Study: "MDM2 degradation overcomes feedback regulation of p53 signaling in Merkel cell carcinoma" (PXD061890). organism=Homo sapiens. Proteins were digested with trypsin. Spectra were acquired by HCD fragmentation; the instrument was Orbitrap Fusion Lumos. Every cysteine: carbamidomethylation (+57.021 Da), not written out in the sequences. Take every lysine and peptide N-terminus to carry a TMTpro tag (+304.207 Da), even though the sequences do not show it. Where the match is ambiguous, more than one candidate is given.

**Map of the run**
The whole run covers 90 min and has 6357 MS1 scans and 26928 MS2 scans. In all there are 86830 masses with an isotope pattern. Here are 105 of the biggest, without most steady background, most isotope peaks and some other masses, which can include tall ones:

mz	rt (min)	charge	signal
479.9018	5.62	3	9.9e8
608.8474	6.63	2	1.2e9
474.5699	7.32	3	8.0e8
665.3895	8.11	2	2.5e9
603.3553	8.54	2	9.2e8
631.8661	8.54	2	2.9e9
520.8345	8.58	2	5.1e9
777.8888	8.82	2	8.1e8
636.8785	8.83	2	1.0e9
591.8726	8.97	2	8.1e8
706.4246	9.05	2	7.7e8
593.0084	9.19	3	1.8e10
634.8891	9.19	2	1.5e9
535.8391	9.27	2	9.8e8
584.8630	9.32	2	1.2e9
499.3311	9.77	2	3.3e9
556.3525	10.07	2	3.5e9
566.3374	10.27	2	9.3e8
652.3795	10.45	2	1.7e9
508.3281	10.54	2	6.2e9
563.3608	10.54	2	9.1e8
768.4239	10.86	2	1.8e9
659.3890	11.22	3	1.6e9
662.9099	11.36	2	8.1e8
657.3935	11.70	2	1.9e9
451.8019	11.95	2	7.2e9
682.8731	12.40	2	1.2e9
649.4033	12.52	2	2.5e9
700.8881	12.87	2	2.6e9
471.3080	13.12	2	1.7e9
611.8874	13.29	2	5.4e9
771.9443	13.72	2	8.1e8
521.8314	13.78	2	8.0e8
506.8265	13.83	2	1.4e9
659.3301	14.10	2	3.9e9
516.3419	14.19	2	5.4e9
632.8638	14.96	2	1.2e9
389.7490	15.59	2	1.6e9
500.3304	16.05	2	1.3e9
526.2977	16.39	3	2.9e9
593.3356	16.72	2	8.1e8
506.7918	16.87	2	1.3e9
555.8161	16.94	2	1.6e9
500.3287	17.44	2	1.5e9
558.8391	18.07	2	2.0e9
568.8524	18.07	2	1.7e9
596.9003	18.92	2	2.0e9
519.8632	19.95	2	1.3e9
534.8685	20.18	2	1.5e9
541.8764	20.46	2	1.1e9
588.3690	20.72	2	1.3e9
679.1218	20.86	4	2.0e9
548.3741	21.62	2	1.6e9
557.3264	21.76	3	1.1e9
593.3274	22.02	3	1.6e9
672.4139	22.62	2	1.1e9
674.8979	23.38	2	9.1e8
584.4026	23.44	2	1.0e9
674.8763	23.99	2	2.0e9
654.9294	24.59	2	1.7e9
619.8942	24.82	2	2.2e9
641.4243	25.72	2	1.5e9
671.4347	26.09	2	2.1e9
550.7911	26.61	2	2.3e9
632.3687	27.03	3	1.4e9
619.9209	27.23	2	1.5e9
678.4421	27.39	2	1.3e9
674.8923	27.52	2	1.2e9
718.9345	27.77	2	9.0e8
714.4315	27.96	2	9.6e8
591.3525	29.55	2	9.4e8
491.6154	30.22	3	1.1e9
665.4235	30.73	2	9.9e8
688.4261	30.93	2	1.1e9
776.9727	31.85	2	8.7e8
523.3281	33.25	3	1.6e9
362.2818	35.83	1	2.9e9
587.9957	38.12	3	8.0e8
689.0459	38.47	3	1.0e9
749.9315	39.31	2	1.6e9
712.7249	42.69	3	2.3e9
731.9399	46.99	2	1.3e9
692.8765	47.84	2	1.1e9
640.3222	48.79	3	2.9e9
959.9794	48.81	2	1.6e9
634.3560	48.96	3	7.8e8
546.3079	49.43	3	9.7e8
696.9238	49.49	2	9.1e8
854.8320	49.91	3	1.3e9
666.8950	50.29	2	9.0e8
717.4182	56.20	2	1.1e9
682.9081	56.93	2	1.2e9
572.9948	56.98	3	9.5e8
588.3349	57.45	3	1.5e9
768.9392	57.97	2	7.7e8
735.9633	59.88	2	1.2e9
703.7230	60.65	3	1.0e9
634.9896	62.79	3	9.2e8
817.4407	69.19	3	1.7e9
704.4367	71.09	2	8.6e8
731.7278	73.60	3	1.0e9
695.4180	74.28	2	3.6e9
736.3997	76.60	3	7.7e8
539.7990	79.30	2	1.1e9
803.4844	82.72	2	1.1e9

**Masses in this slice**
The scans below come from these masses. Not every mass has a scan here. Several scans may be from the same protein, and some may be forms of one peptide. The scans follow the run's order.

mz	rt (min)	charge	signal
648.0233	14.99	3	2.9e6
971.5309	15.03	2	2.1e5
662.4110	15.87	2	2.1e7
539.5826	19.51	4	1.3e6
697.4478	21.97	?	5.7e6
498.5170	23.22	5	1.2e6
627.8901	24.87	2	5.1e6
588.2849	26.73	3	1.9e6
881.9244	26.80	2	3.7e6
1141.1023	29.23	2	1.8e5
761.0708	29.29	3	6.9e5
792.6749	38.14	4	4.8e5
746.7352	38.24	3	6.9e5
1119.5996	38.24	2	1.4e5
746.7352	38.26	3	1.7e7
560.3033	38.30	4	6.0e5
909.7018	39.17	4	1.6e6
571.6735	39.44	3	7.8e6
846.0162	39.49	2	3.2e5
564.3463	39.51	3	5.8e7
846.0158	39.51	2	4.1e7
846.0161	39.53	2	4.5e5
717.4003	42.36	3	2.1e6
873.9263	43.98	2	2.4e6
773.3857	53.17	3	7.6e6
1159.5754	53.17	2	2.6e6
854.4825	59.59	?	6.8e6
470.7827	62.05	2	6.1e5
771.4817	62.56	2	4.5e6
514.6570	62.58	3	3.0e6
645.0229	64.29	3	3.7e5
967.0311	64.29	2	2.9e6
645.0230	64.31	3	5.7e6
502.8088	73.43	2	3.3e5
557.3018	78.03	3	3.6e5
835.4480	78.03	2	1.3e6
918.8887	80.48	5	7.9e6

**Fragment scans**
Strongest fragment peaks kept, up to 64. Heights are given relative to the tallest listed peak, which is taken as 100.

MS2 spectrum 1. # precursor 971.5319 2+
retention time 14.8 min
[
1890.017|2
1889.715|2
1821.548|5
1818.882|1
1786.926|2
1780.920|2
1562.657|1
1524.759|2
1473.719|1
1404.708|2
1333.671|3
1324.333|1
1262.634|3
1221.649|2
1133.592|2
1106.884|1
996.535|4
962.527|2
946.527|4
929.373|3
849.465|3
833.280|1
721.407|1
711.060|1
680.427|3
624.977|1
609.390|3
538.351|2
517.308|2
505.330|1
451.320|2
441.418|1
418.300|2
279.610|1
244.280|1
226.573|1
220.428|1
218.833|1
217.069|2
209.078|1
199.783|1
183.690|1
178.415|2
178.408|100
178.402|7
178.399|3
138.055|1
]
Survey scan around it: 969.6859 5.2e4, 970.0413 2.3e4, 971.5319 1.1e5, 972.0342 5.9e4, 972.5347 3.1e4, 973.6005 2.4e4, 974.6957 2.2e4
Fragment assignments: {"946.53": "y6", "996.54": "b6", "849.47": "b5", "1333.67": "b9", "680.43": "y4", "609.39": "y3", "1262.63": "b8", "1133.59": "b7", "538.35": "y2", "418.30": "b1", "451.32": "y1", "962.53": "p-H2O 2+", "1221.65": "y8", "1524.76": "y11", "1404.71": "b10", "505.33": "b2", "1473.72": "b11-H2O", "721.41": "b4"}
Match: LSSEQFHEAASK
Assignment confidence: 0.99

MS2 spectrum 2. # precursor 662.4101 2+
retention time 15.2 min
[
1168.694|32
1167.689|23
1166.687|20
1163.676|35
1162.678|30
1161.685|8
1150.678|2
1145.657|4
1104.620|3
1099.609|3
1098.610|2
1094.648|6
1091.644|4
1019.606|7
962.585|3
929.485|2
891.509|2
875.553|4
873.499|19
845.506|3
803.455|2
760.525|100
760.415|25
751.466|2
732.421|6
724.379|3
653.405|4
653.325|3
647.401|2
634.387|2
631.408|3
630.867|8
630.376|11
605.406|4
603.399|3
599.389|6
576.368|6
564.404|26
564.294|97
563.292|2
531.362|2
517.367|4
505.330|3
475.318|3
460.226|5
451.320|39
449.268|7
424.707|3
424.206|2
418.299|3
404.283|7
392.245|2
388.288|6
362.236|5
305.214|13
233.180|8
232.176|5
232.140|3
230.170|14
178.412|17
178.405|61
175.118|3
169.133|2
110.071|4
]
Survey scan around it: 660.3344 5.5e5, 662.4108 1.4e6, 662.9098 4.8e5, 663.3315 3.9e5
Fragment assignments: {"760.53": "y4", "564.29": "b3", "451.32": "y1", "564.40": "y2", "760.42": "b5", "873.50": "b6", "305.21": "cleaved tag", "449.27": "b2", "732.42": "a5", "362.24": "b1", "653.41": "p-H2O 2+", "875.55": "y5", "962.59": "y6", "845.51": "a6"}
Match: GSDPVLK
Assignment confidence: 0.95

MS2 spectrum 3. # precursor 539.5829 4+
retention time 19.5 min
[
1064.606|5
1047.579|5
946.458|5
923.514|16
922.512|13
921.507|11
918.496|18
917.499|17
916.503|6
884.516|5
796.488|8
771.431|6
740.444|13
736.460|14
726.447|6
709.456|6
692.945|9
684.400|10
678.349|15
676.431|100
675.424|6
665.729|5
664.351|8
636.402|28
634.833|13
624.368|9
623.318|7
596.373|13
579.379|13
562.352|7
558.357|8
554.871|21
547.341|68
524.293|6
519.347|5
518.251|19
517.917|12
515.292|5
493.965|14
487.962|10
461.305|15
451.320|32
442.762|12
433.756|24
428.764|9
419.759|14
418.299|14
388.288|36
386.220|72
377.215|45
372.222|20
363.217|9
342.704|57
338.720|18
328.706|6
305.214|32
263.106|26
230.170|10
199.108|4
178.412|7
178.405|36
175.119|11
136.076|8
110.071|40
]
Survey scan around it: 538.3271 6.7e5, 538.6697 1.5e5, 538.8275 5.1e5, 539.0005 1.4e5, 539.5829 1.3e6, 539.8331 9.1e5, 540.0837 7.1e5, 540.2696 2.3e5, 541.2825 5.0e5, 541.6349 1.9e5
Fragment assignments: {"676.43": "y3", "386.22": "b4 2+", "547.34": "b2", "342.70": "b3 2+", "377.22": "b4-H2O 2+", "110.07": "immonium H", "305.21": "cleaved tag", "451.32": "y1", "636.40": "y5 2+", "433.76": "b5-H2O 2+", "554.87": "y4 2+", "338.72": "y3 2+", "493.97": "b7 3+", "418.30": "b1", "736.46": "y7 2+", "579.38": "y2", "596.37": "YK internal", "740.44": "b7 2+", "442.76": "b5 2+", "684.40": "b3", "692.95": "y6 2+", "796.49": "SLYK internal", "136.08": "immonium Y", "562.35": "y2-NH3", "524.29": "b6 2+", "709.46": "LYK internal", "771.43": "b4", "515.29": "b6-H2O 2+", "884.52": "b5", "1047.58": "b6", "519.35": "a2"}
Match: LEHSLYKPQK
Assignment confidence: 0.99

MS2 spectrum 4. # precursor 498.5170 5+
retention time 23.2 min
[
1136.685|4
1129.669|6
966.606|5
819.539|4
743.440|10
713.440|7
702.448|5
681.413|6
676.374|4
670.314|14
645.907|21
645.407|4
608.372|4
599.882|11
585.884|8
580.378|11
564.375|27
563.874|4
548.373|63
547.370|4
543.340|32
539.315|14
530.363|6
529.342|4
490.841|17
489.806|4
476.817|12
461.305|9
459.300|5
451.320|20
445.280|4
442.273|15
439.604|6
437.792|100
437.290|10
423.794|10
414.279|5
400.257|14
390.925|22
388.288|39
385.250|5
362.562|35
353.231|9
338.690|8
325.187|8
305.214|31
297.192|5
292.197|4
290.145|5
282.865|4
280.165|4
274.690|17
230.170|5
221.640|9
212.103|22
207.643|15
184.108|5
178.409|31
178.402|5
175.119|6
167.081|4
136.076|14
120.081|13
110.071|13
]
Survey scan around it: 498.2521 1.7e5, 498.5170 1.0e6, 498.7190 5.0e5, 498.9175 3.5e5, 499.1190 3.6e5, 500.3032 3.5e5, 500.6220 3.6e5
Fragment assignments: {"437.79": "b2 2+", "548.37": "y2", "362.56": "b4 3+", "543.34": "b4 2+", "305.21": "cleaved tag", "564.38": "y4 2+", "212.10": "PN internal", "645.91": "y5 2+", "451.32": "y1", "274.69": "y2 2+", "490.84": "y3 2+", "442.27": "b1", "400.26": "b5 3+", "136.08": "immonium Y", "110.07": "immonium H", "120.08": "immonium F", "599.88": "b5 2+", "580.38": "FK internal", "743.44": "YFK internal", "221.64": "b1 2+", "325.19": "PNI internal", "681.41": "b6 2+", "530.36": "y2-H2O", "414.28": "a1", "184.11": "PN-CO internal", "702.45": "y6 2+", "292.20": "b2 3+"}
Match: HKPNIYFKPK
Assignment confidence: 0.99

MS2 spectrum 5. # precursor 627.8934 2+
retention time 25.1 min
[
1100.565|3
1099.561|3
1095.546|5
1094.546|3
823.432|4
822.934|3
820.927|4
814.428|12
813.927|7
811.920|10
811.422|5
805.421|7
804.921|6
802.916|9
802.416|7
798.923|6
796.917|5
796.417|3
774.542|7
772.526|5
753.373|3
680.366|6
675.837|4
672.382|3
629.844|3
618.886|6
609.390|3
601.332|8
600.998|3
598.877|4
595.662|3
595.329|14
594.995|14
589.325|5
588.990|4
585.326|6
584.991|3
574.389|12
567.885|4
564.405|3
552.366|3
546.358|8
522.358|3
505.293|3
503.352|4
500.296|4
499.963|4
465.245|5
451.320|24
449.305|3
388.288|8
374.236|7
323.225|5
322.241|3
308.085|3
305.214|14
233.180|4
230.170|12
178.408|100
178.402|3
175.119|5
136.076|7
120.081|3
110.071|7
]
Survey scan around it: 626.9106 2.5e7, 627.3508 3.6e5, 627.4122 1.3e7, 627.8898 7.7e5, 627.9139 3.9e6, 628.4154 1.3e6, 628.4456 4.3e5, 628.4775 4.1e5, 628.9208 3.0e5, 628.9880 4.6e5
Fragment assignments: no ion series assigned
Match: unknown

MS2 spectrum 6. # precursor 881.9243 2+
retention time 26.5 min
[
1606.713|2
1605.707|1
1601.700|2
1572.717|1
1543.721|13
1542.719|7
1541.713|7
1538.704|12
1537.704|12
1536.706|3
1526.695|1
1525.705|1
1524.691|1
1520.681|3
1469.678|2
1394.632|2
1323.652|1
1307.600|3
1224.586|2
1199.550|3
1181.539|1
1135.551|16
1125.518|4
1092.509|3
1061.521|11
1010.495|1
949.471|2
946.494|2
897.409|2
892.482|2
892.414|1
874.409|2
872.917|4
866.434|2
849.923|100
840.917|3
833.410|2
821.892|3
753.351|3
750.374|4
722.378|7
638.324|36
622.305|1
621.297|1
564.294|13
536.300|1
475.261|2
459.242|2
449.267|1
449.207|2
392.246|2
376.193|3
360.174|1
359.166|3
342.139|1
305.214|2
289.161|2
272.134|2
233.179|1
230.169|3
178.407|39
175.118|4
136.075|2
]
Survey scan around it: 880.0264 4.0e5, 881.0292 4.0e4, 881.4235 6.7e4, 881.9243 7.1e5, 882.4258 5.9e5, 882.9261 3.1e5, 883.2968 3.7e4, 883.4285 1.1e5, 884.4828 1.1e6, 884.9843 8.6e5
Fragment assignments: {"849.92": "p-CH4SO 2+", "638.32": "y5", "1135.55": "y9-CH4SO", "564.29": "b3", "1061.52": "b7-CH4SO", "722.38": "a4", "175.12": "y1", "1125.52": "b7", "750.37": "b4", "872.92": "p-H2O 2+", "1199.55": "y9", "753.35": "y6", "376.19": "y3", "359.17": "y3-NH3", "1307.60": "y11-CH4SO", "949.47": "y8-CH4SO", "897.41": "b5", "392.25": "b1", "289.16": "y2", "946.49": "b6-CH4SO", "833.41": "b5-CH4SO", "866.43": "y7", "272.13": "y2-NH3", "1224.59": "b8-CH4SO", "136.08": "immonium Y", "305.21": "cleaved tag", "475.26": "y4", "1323.65": "b9-CH4SO", "1010.50": "b6", "621.30": "y5-NH3", "536.30": "a3", "449.27": "b2", "1181.54": "y9-H2O"}
Match: SGDWM[+15.9949]IDYVSNR
Assignment confidence: 0.99

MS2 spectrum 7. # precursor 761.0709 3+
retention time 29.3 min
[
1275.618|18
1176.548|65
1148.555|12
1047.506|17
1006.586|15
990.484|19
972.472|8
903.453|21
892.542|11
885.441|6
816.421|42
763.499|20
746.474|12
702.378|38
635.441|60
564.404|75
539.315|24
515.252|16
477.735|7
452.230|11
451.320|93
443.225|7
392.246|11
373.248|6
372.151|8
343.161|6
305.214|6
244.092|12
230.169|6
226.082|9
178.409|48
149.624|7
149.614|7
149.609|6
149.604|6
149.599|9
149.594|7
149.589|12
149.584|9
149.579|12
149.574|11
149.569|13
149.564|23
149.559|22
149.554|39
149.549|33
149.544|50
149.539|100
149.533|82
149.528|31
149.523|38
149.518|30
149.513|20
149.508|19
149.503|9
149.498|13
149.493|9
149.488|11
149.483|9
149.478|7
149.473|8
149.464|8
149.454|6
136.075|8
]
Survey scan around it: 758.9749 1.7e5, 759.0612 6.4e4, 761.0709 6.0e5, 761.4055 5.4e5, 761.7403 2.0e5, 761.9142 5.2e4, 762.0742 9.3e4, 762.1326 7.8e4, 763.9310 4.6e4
Fragment assignments: {"451.32": "y1", "564.40": "y2", "1176.55": "b8", "635.44": "y3", "816.42": "b4", "702.38": "b3", "539.32": "b2", "903.45": "b5", "763.50": "y4", "990.48": "b6", "1275.62": "b9", "1047.51": "b7", "1006.59": "y6", "1148.56": "a8", "746.47": "y4-NH3", "244.09": "NE internal", "392.25": "b1", "892.54": "y5", "226.08": "NE-H2O internal", "972.47": "b6-H2O", "136.08": "immonium Y", "372.15": "NEQ internal", "885.44": "b5-H2O", "305.21": "cleaved tag", "343.16": "EVN internal"}
Match: SFYNSSGEVNEQALK
Assignment confidence: 0.99

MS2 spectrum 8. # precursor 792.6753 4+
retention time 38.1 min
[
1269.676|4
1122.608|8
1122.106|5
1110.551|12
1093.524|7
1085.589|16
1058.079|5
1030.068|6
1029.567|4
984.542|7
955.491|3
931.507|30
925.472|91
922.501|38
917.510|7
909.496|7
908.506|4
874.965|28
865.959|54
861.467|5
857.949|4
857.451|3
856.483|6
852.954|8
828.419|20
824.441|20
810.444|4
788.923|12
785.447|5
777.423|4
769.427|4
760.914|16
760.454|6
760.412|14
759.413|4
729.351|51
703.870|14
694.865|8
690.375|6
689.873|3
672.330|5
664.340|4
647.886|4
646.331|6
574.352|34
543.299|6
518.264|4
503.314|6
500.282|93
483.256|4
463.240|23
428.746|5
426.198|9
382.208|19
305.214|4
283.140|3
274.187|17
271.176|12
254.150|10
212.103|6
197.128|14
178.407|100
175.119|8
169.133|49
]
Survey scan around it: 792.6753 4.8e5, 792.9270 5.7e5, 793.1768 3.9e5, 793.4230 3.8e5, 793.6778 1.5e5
Fragment assignments: {"500.28": "y4", "925.47": "y9", "865.96": "b15-H2O 2+", "729.35": "y7", "169.13": "PV-CO internal", "922.50": "b16-H2O 2+", "574.35": "b3", "931.51": "b16 2+", "874.97": "b15 2+", "463.24": "y9 2+", "828.42": "y8", "824.44": "b14 2+", "382.21": "PVGQ internal", "274.19": "y2", "760.91": "b12 2+ 13C", "1085.59": "b8", "703.87": "b11 2+", "197.13": "PV internal", "760.41": "b12 2+", "788.92": "b13 2+", "1110.55": "y11", "254.15": "PVG internal", "426.20": "PVGGD internal", "694.87": "b11-H2O 2+", "175.12": "y1", "1122.61": "b20 2+ 13C", "1093.52": "y11-NH3", "984.54": "b7", "503.31": "b2", "212.10": "PN internal", "1030.07": "b18 2+ 13C", "856.48": "b6", "672.33": "y6", "1122.11": "b20 2+", "1058.08": "b19 2+", "785.45": "b5", "518.26": "y10-H2O 2+", "483.26": "y4-NH3", "1029.57": "b18 2+", "1269.68": "b10", "305.21": "cleaved tag", "283.14": "APN internal"}
Match: PTAPNAQTPSHLGATLPVGQPVGGDPEVR
Assignment confidence: 0.99

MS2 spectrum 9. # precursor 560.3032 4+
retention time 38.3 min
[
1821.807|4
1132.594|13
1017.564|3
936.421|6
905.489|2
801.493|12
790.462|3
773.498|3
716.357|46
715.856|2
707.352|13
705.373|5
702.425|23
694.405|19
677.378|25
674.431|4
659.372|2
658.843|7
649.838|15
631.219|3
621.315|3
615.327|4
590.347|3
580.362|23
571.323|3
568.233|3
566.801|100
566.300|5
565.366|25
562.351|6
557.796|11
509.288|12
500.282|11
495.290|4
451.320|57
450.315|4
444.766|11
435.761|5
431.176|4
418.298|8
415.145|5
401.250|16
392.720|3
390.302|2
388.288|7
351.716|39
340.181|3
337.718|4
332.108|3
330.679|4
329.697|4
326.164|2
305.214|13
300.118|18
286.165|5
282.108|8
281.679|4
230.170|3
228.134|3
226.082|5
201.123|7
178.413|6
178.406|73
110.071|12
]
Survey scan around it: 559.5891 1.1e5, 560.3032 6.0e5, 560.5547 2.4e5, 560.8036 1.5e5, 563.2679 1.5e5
Fragment assignments: {"566.80": "b7 2+", "451.32": "y1", "716.36": "b10 2+", "351.72": "b3 2+", "677.38": "y3-NH3", "565.37": "b2", "702.43": "b3", "580.36": "y2", "694.41": "y3", "300.12": "DPS internal", "401.25": "b4 2+", "649.84": "b9-H2O 2+", "707.35": "b10-H2O 2+", "305.21": "cleaved tag", "1132.59": "b7", "801.49": "b4", "509.29": "b6 2+", "110.07": "immonium H", "444.77": "b5 2+", "557.80": "b7-H2O 2+", "500.28": "b6-H2O 2+", "418.30": "b1", "282.11": "DPS-H2O internal", "658.84": "b9 2+", "562.35": "y2-H2O", "415.15": "DPSD internal", "435.76": "b5-H2O 2+", "281.68": "y2-H2O 2+", "674.43": "a3", "431.18": "VSED internal", "615.33": "b8 2+", "790.46": "y4-NH3", "332.11": "SED internal", "773.50": "a4", "1017.56": "b6", "228.13": "LN internal", "905.49": "y5-NH3", "390.30": "a1"}
Match: LFHVSEDPSDLNEK
Assignment confidence: 0.99

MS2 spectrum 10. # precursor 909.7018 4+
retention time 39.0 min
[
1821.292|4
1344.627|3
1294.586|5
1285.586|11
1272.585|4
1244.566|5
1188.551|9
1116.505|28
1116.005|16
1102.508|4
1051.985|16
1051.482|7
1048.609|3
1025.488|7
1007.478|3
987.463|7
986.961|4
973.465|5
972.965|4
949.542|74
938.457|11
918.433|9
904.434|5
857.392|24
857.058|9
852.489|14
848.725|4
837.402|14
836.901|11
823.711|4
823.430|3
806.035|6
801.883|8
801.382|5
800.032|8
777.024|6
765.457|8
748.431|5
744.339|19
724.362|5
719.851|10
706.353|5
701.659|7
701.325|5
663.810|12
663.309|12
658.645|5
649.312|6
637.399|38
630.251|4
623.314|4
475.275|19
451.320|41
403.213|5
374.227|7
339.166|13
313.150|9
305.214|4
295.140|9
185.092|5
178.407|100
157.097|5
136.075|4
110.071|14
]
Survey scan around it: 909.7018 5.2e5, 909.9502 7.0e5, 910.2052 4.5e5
Fragment assignments: {"949.54": "y5", "451.32": "y1", "637.40": "y2", "1116.51": "b16 2+ 13C", "744.34": "b16 3+", "475.28": "y5 2+", "1116.01": "b16 2+", "1051.99": "b15 2+ 13C", "110.07": "immonium H", "837.40": "b12 2+ 13C", "852.49": "y4", "663.81": "b9 2+ 13C", "663.31": "b9 2+", "938.46": "b6", "836.90": "b12 2+", "719.85": "b10 2+", "295.14": "PSQ-H2O internal", "1188.55": "b8", "918.43": "b13 2+", "313.15": "PSQ internal", "801.88": "b11 2+ 13C", "765.46": "y3", "1025.49": "b7", "1051.48": "b15 2+", "987.46": "b14 2+ 13C", "701.66": "b15 3+ 13C", "801.38": "b11 2+", "724.36": "b4", "185.09": "PS internal", "701.33": "b15 3+", "748.43": "y3-NH3", "706.35": "b4-H2O", "157.10": "PS-CO internal", "623.31": "b3", "136.08": "immonium Y", "305.21": "cleaved tag", "986.96": "b14 2+", "1007.48": "b7-H2O", "1048.61": "y6", "823.43": "b5"}
Match: SCATVDSYHLYAYHEEPSATVPSQWK via the M+1 peak
Assignment confidence: 0.99

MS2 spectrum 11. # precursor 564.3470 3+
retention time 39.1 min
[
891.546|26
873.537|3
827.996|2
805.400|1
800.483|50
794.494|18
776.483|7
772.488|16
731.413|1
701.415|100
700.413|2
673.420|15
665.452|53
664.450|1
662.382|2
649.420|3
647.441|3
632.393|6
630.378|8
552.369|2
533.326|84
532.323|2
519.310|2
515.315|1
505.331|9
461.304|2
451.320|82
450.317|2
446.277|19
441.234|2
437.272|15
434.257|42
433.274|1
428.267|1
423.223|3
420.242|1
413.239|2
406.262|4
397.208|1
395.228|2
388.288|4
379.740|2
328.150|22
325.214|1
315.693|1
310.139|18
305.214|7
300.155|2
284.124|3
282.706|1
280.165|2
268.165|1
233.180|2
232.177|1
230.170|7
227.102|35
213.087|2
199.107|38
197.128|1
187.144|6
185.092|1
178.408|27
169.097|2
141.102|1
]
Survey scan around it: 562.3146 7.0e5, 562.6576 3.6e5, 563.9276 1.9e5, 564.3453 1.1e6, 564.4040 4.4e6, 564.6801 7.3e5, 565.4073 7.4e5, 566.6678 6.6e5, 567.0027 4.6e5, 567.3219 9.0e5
Fragment assignments: {"701.42": "b4", "533.33": "b2", "451.32": "y1", "665.45": "y3", "800.48": "b5", "434.26": "b1", "199.11": "PE-CO internal", "227.10": "PE internal", "891.55": "y5", "328.15": "PET internal", "446.28": "y5 2+", "794.49": "y4", "310.14": "PET-H2O internal", "772.49": "a5", "437.27": "y5-H2O 2+", "673.42": "a4", "505.33": "a2", "630.38": "b3", "305.21": "cleaved tag", "776.48": "y4-H2O", "406.26": "a1", "873.54": "y5-H2O", "647.44": "y3-H2O", "169.10": "PA internal", "441.23": "PETL internal", "282.71": "y2 2+", "268.17": "VPA internal", "141.10": "PA-CO internal", "197.13": "VP internal", "515.32": "b2-H2O", "397.21": "AVPE internal"}
Match: EVPAVPETLK
Assignment confidence: 0.99

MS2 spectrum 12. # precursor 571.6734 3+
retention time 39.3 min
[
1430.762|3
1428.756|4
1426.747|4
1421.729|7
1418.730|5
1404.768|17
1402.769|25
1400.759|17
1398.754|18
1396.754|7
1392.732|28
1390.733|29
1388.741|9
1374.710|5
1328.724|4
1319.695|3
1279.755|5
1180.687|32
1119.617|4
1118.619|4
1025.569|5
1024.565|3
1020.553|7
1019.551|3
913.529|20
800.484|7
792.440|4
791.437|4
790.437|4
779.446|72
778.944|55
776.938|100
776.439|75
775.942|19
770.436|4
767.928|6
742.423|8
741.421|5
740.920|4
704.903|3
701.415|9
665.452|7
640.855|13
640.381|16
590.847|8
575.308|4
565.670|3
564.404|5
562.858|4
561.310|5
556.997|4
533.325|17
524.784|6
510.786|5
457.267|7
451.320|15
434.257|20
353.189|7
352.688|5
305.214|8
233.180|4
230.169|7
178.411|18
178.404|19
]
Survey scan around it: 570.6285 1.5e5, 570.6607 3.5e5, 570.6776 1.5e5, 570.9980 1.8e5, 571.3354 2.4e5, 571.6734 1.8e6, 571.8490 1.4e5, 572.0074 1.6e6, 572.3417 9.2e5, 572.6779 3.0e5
Against scan 11, this peptide measures about 21.98 Da heavier. The peaks in common include that scan's b1, b2, b4, b5, y1 and y3. Shifted by that mass, divided by the ion's charge: that scan's y5 to 913.53, y5 2+ to 457.27.
Fragment assignments: {"1180.69": "y8", "913.53": "y5", "434.26": "b1", "533.33": "b2", "640.38": "y9 2+", "451.32": "y1", "701.42": "b4", "590.85": "y8 2+", "305.21": "cleaved tag", "457.27": "y5 2+", "665.45": "y3", "800.48": "b5", "564.40": "y2", "1279.76": "y9", "565.67": "p-H2O 3+"}
Match: EVPAVPETLK with a sodium ion in place of a proton (+21.982 Da) (unlocalised)
Assignment confidence: 0.90

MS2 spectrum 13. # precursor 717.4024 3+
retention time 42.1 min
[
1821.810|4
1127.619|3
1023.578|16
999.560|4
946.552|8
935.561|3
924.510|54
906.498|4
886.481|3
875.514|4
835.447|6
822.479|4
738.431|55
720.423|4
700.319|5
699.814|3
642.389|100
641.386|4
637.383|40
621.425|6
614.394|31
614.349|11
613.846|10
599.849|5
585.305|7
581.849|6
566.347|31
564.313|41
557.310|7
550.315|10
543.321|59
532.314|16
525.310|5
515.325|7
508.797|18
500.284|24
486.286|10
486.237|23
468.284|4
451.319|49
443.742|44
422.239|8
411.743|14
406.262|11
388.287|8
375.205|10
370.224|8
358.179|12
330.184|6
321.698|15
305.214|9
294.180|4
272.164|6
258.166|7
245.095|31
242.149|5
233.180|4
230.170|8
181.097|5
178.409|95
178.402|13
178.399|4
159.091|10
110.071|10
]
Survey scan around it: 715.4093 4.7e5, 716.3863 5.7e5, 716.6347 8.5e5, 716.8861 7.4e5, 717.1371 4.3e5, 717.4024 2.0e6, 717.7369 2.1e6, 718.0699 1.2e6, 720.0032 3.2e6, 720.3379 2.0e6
Fragment assignments: {"642.39": "b3", "543.32": "b2", "738.43": "y4", "924.51": "y5", "451.32": "y1", "443.74": "b5 2+", "564.31": "b7 2+", "637.38": "y3", "566.35": "y2", "614.39": "a3", "245.10": "PM[+15.9949] internal", "500.28": "b6 2+", "486.24": "PM[+15.9949]LQ internal", "1023.58": "y6", "321.70": "b3 2+", "358.18": "PM[+15.9949]L internal", "614.35": "b8 2+ 13C", "406.26": "b1", "613.85": "b8 2+", "110.07": "immonium H", "159.09": "immonium W", "305.21": "cleaved tag", "370.22": "b4 2+", "585.31": "PM[+15.9949]LQV internal", "515.33": "a2", "272.16": "b2 2+", "242.15": "LQ internal", "525.31": "b2-H2O", "720.42": "y4-H2O", "906.50": "y5-H2O", "999.56": "b6", "822.48": "b5-CH4SO", "886.48": "b5", "935.56": "b6-CH4SO", "1127.62": "b7"}
Match: THVPM[+15.9949]LQVWTADK
Assignment confidence: 0.99

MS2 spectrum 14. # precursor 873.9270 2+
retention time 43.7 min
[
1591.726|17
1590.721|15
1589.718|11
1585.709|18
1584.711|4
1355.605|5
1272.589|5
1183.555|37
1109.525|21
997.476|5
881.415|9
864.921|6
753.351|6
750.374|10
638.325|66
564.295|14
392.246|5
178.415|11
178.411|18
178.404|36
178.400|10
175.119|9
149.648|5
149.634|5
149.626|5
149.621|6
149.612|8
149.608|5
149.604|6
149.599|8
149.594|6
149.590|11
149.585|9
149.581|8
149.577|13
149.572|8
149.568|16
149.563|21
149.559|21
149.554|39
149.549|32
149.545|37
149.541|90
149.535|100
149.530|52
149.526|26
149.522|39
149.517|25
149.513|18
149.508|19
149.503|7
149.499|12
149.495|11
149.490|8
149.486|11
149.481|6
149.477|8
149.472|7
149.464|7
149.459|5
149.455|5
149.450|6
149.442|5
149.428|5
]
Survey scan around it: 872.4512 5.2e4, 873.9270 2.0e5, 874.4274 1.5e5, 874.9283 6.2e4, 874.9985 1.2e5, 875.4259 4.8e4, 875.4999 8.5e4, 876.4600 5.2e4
Against scan 6, this peptide measures about 15.99 Da lighter. The peaks in common include scan 6's b1, b3, b4, y1, y5 and y6. Moved by the same mass: that scan's b5 to 881.42, b7 to 1109.53, y9 to 1183.56.
Fragment assignments: {"638.33": "y5", "1183.56": "y9", "1109.53": "b7", "564.30": "b3", "750.37": "b4", "881.42": "b5", "175.12": "y1", "864.92": "p-H2O 2+", "753.35": "y6", "392.25": "b1", "1355.61": "y11", "1272.59": "b8", "997.48": "y8"}
Match: SGDWMIDYVSNR
Assignment confidence: 0.99

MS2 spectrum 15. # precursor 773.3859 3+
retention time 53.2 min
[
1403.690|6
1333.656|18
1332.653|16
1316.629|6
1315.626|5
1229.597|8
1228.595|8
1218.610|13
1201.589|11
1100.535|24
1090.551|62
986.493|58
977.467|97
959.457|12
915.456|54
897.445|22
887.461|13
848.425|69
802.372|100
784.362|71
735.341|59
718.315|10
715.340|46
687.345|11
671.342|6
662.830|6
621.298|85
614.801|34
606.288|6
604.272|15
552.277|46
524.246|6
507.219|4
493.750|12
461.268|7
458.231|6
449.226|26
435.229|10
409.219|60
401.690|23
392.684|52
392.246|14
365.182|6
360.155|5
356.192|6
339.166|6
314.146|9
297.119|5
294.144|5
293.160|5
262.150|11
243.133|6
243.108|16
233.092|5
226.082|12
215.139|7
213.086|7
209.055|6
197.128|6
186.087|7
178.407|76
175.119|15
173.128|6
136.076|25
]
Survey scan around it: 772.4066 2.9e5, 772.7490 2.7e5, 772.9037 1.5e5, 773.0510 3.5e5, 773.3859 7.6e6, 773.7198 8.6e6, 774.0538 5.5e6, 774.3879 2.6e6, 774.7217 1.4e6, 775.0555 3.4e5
Fragment assignments: {"802.37": "b4", "977.47": "y8", "621.30": "y5", "784.36": "b4-H2O", "848.43": "y7", "1090.55": "y9", "409.22": "y3", "735.34": "y6", "986.49": "b6", "915.46": "b5", "715.34": "b3", "552.28": "b2", "136.08": "immonium Y", "1100.54": "b7", "897.45": "b5-H2O", "1333.66": "y11 13C", "1332.65": "y11", "243.11": "NQ internal", "604.27": "y5-NH3", "175.12": "y1", "392.25": "b1", "1218.61": "y10", "887.46": "a5", "959.46": "y8-H2O", "1201.59": "y10-NH3", "687.35": "a3", "262.15": "y2", "718.32": "y6-NH3", "314.15": "ANQ internal", "1229.60": "b8 13C", "1228.60": "b8", "215.14": "LE-CO internal", "186.09": "AN internal", "213.09": "PD internal", "1403.69": "y12", "243.13": "LE internal", "356.19": "NQL internal", "1316.63": "y11-NH3 13C", "524.25": "y4", "360.16": "PDF internal", "1315.63": "y11-NH3", "507.22": "y4-NH3"}
Match: SCYSLANQLELNPDFSR
Assignment confidence: 0.99

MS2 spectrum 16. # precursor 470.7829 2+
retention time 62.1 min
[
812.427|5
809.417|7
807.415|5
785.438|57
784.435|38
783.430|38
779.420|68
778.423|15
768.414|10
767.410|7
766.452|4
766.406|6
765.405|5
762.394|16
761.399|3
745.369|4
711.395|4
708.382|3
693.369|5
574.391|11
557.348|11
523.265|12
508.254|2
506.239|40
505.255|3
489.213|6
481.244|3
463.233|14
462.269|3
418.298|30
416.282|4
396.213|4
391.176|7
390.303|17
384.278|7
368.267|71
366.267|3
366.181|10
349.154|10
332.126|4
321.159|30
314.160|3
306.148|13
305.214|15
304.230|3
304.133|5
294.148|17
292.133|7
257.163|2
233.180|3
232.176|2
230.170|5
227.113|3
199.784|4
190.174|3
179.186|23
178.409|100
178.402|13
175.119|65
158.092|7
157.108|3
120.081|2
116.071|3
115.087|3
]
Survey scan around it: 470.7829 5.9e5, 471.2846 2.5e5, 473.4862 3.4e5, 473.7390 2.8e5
Fragment assignments: no ion series assigned
Match: unassigned

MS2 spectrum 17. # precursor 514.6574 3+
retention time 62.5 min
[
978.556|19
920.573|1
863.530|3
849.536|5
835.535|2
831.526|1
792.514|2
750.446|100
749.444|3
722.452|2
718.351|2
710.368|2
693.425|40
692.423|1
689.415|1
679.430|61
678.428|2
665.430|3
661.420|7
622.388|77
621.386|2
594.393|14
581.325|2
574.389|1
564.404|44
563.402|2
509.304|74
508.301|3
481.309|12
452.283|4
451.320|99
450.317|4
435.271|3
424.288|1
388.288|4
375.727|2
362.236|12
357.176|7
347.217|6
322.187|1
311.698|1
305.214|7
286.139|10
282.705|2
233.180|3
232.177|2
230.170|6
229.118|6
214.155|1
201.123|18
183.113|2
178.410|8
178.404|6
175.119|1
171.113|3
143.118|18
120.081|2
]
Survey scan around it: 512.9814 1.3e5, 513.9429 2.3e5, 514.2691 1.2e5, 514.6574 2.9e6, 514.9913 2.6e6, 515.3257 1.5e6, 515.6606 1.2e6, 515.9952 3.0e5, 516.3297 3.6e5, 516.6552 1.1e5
Fragment assignments: {"750.45": "b5", "451.32": "y1", "622.39": "b3", "509.30": "b2", "679.43": "y3", "564.40": "y2", "693.43": "b4", "978.56": "b7", "143.12": "GI-CO internal", "201.12": "ID-CO internal", "594.39": "a3", "362.24": "b1", "481.31": "a2", "286.14": "GID internal", "661.42": "y3-H2O", "305.21": "cleaved tag", "357.18": "AGID internal", "229.12": "ID internal", "849.54": "y5", "665.43": "a4", "863.53": "b6", "171.11": "GI internal", "120.08": "immonium F", "282.71": "y2 2+", "792.51": "y4", "722.45": "a5", "835.54": "a6", "920.57": "y6", "831.53": "y5-H2O"}
Match: GFIAGIDLK
Assignment confidence: 0.99

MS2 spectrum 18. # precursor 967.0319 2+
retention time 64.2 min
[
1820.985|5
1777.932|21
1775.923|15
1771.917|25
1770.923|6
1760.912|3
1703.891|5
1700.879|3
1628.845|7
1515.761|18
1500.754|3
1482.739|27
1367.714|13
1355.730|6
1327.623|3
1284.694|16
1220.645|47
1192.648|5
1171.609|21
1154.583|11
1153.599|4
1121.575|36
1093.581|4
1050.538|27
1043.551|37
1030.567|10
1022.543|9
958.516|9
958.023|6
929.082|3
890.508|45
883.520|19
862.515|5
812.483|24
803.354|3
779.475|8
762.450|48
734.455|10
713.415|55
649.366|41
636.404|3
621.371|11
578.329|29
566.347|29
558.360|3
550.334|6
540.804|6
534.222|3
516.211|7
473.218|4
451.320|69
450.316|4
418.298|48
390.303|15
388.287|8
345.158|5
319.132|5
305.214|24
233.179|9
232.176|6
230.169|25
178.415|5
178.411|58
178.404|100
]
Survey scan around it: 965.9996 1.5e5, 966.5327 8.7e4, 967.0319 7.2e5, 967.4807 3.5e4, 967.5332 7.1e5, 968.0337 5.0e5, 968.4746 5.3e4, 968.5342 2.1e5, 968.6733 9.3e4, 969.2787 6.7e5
Fragment assignments: {"451.32": "y1", "713.42": "y3", "418.30": "b1", "762.45": "b4", "1220.65": "b8", "890.51": "b5", "649.37": "b3", "1043.55": "y6", "1121.58": "b7", "578.33": "b2", "566.35": "y2", "1482.74": "b10", "1050.54": "b6", "812.48": "y4", "305.21": "cleaved tag", "1171.61": "y7", "883.52": "y5", "1515.76": "y10", "1284.69": "y8", "390.30": "a1", "1367.71": "b9", "621.37": "a3", "1154.58": "y7-NH3", "734.46": "a4", "958.52": "p-NH3 2+", "1022.54": "a6", "1355.73": "y9", "958.02": "p-H2O 2+", "550.33": "a2", "345.16": "CAL internal", "1192.65": "a8", "862.52": "a5", "473.22": "CALQ internal", "1093.58": "a7", "1153.60": "y7-H2O"}
Match: LCALQCAVFDK
Assignment confidence: 0.99

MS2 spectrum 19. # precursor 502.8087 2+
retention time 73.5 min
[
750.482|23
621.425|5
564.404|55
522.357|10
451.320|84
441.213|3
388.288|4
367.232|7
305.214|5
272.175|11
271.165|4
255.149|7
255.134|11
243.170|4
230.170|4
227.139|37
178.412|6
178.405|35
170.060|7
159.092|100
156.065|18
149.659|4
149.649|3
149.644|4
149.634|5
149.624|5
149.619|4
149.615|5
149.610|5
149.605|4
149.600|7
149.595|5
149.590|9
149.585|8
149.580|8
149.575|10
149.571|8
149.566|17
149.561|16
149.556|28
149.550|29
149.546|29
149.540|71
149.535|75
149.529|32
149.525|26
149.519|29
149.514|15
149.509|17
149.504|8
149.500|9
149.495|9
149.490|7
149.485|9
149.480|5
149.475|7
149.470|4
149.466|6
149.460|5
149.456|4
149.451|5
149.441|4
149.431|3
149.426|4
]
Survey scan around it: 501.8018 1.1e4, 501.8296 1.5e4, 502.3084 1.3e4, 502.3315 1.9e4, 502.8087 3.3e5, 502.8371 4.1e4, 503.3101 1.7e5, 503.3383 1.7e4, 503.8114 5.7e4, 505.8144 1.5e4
Fragment assignments: no ion series assigned
Match: no confident match

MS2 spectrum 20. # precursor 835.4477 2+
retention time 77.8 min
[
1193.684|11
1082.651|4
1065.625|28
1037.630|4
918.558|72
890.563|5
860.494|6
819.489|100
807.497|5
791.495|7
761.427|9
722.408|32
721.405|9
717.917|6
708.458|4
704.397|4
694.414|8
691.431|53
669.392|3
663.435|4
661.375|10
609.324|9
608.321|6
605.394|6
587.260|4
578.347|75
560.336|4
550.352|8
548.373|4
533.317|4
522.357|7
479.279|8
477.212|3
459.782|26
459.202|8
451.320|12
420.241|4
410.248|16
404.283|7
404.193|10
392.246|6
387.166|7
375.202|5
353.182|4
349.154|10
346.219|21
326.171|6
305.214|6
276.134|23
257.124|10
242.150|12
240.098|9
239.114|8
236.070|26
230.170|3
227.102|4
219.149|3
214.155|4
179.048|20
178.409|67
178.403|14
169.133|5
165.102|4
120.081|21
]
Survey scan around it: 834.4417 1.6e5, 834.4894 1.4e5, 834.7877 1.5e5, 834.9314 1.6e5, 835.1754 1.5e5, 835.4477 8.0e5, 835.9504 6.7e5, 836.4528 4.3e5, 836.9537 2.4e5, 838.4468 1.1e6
Fragment assignments: {"819.49": "b5", "578.35": "b3", "918.56": "b6", "691.43": "b4", "1065.63": "b7", "236.07": "y2", "276.13": "FQ internal", "120.08": "immonium F", "179.05": "y1", "242.15": "IQ internal", "1193.68": "b8", "404.19": "FQQ internal", "257.12": "QQ internal", "349.15": "y3", "550.35": "a3", "479.28": "b2", "459.20": "y4-H2O", "791.50": "a5", "392.25": "b1", "305.21": "cleaved tag", "890.56": "a6", "375.20": "QVF internal", "663.44": "a4", "1037.63": "a7", "214.16": "IQ-CO internal", "560.34": "b3-H2O", "477.21": "y4"}
Match: SSVIQVFQQLGC
Assignment confidence: 0.99

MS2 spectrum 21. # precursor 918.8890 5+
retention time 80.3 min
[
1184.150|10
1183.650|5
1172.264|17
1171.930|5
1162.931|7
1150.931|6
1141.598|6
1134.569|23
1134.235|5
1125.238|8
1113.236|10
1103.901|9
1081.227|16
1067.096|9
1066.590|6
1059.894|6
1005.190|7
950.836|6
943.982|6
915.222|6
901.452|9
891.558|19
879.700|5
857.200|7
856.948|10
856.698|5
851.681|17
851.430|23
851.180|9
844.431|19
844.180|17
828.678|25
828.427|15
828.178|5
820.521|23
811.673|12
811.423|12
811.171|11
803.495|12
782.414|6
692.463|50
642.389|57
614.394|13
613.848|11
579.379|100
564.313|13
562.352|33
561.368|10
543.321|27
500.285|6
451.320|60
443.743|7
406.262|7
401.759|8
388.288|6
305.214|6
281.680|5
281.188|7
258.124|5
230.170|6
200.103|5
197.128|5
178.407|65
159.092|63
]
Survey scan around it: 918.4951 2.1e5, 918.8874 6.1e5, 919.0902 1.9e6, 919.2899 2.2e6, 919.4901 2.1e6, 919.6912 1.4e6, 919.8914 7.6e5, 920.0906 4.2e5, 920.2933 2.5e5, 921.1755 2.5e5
Relative to scan 13, the neutral mass is about 2440.22 Da heavier. The peaks in common include that scan's b1, b2, b3, b5 2+, b6 2+, b7 2+, b8 2+ and y1.
Fragment assignments: {"579.38": "y2", "159.09": "immonium W", "451.32": "y1", "642.39": "b3", "692.46": "y3", "562.35": "y2-NH3", "543.32": "b2", "820.52": "y4", "891.56": "y5", "1172.26": "b24 3+ 13C", "564.31": "b7 2+", "614.39": "a3", "803.50": "y4-NH3", "613.85": "b8 2+", "1184.15": "b15 2+ 13C", "561.37": "y2-H2O", "1067.10": "b13 2+ 13C", "406.26": "b1", "443.74": "b5 2+", "305.21": "cleaved tag", "1066.59": "b13 2+", "500.29": "b6 2+", "200.10": "AQ internal", "281.68": "y2-NH3 2+", "258.12": "WA internal", "1183.65": "b15 2+", "1171.93": "b24 3+", "197.13": "VP internal", "1134.24": "b23 3+"}
Match: THVPM[+15.9949]LQVWTADKPHPQEEYLDCLWAQIQK
Assignment confidence: 0.99

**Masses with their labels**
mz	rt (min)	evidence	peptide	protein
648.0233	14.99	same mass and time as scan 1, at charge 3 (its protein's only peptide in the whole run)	LSSEQFHEAASK	CHCHD6 (rests on one peptide)
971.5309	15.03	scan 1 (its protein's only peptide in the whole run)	LSSEQFHEAASK	CHCHD6 (rests on one peptide)
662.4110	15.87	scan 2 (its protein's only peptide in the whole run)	GSDPVLK	SELENOF (rests on one peptide)
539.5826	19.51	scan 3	LEHSLYKPQK	ABRAXAS1
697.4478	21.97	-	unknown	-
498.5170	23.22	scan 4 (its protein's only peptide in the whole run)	HKPNIYFKPK	DRG2 (rests on one peptide)
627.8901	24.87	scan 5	unknown	-
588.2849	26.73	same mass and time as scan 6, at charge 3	SGDWM[+15.9949]IDYVSNR	AGL
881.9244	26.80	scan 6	SGDWM[+15.9949]IDYVSNR	AGL
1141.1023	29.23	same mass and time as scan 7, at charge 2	SFYNSSGEVNEQALK	ABRAXAS1
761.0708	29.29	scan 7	SFYNSSGEVNEQALK	ABRAXAS1
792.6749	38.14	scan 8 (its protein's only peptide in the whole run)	PTAPNAQTPSHLGATLPVGQPVGGDPEVR	SHC1 (rests on one peptide)
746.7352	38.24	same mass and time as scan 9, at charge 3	LFHVSEDPSDLNEK	AGL
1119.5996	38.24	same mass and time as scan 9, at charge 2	LFHVSEDPSDLNEK	AGL
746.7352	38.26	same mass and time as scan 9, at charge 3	LFHVSEDPSDLNEK	AGL
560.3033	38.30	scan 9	LFHVSEDPSDLNEK	AGL
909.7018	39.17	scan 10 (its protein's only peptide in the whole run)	SCATVDSYHLYAYHEEPSATVPSQWK via the M+1 peak	ATF7IP (rests on one peptide)
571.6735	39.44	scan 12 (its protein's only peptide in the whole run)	EVPAVPETLK with a sodium ion in place of a proton (+21.982 Da); the site is not settled	RPL7 (rests on one peptide)
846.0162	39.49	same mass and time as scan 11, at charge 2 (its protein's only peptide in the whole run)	EVPAVPETLK	RPL7 (rests on one peptide)
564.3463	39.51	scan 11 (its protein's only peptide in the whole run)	EVPAVPETLK	RPL7 (rests on one peptide)
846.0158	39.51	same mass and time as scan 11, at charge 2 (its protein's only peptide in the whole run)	EVPAVPETLK	RPL7 (rests on one peptide)
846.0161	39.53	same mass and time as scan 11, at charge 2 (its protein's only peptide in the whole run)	EVPAVPETLK	RPL7 (rests on one peptide)
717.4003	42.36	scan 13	THVPM[+15.9949]LQVWTADK	NCBP1
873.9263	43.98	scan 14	SGDWMIDYVSNR	AGL
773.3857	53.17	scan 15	SCYSLANQLELNPDFSR	AGL
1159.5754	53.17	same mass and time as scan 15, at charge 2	SCYSLANQLELNPDFSR	AGL
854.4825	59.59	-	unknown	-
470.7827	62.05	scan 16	unknown	-
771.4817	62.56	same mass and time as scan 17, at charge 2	GFIAGIDLK	DDX23
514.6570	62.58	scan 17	GFIAGIDLK	DDX23
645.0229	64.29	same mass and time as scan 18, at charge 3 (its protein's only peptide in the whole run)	LCALQCAVFDK	ATF7IP (rests on one peptide)
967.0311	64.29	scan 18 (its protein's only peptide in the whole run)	LCALQCAVFDK	ATF7IP (rests on one peptide)
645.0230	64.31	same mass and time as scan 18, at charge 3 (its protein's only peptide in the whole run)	LCALQCAVFDK	ATF7IP (rests on one peptide)
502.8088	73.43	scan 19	unknown	-
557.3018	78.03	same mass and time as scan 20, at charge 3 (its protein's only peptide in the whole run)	SSVIQVFQQLGC	DCAKD (rests on one peptide)
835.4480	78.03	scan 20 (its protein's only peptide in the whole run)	SSVIQVFQQLGC	DCAKD (rests on one peptide)
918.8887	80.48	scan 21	THVPM[+15.9949]LQVWTADKPHPQEEYLDCLWAQIQK	NCBP1

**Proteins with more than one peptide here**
- Scans 3 and 7: 2 peptides of BRCA1-A complex subunit Abraxas 1 (ABRAXAS1, Q6UWZ7). These scans cover residues 72-86 and 149-158 of its 409 residues.
- Scans 6, 9, 14 and 15: 3 peptides of Glycogen debranching enzyme (AGL, P35573). These scans cover residues 171-187, 962-973 and 1338-1351 of its 1532 residues.
- Scans 10 and 18: 2 peptides of Activating transcription factor 7-interacting protein 1 (ATF7IP, Q6VMQ6). These scans cover residues 607-617 and 1189-1214 of its 1270 residues.
- Scans 13 and 21: 2 peptides of Nuclear cap-binding protein subunit 1 (NCBP1, Q09161). These scans cover residues 209-238 of its 790 residues.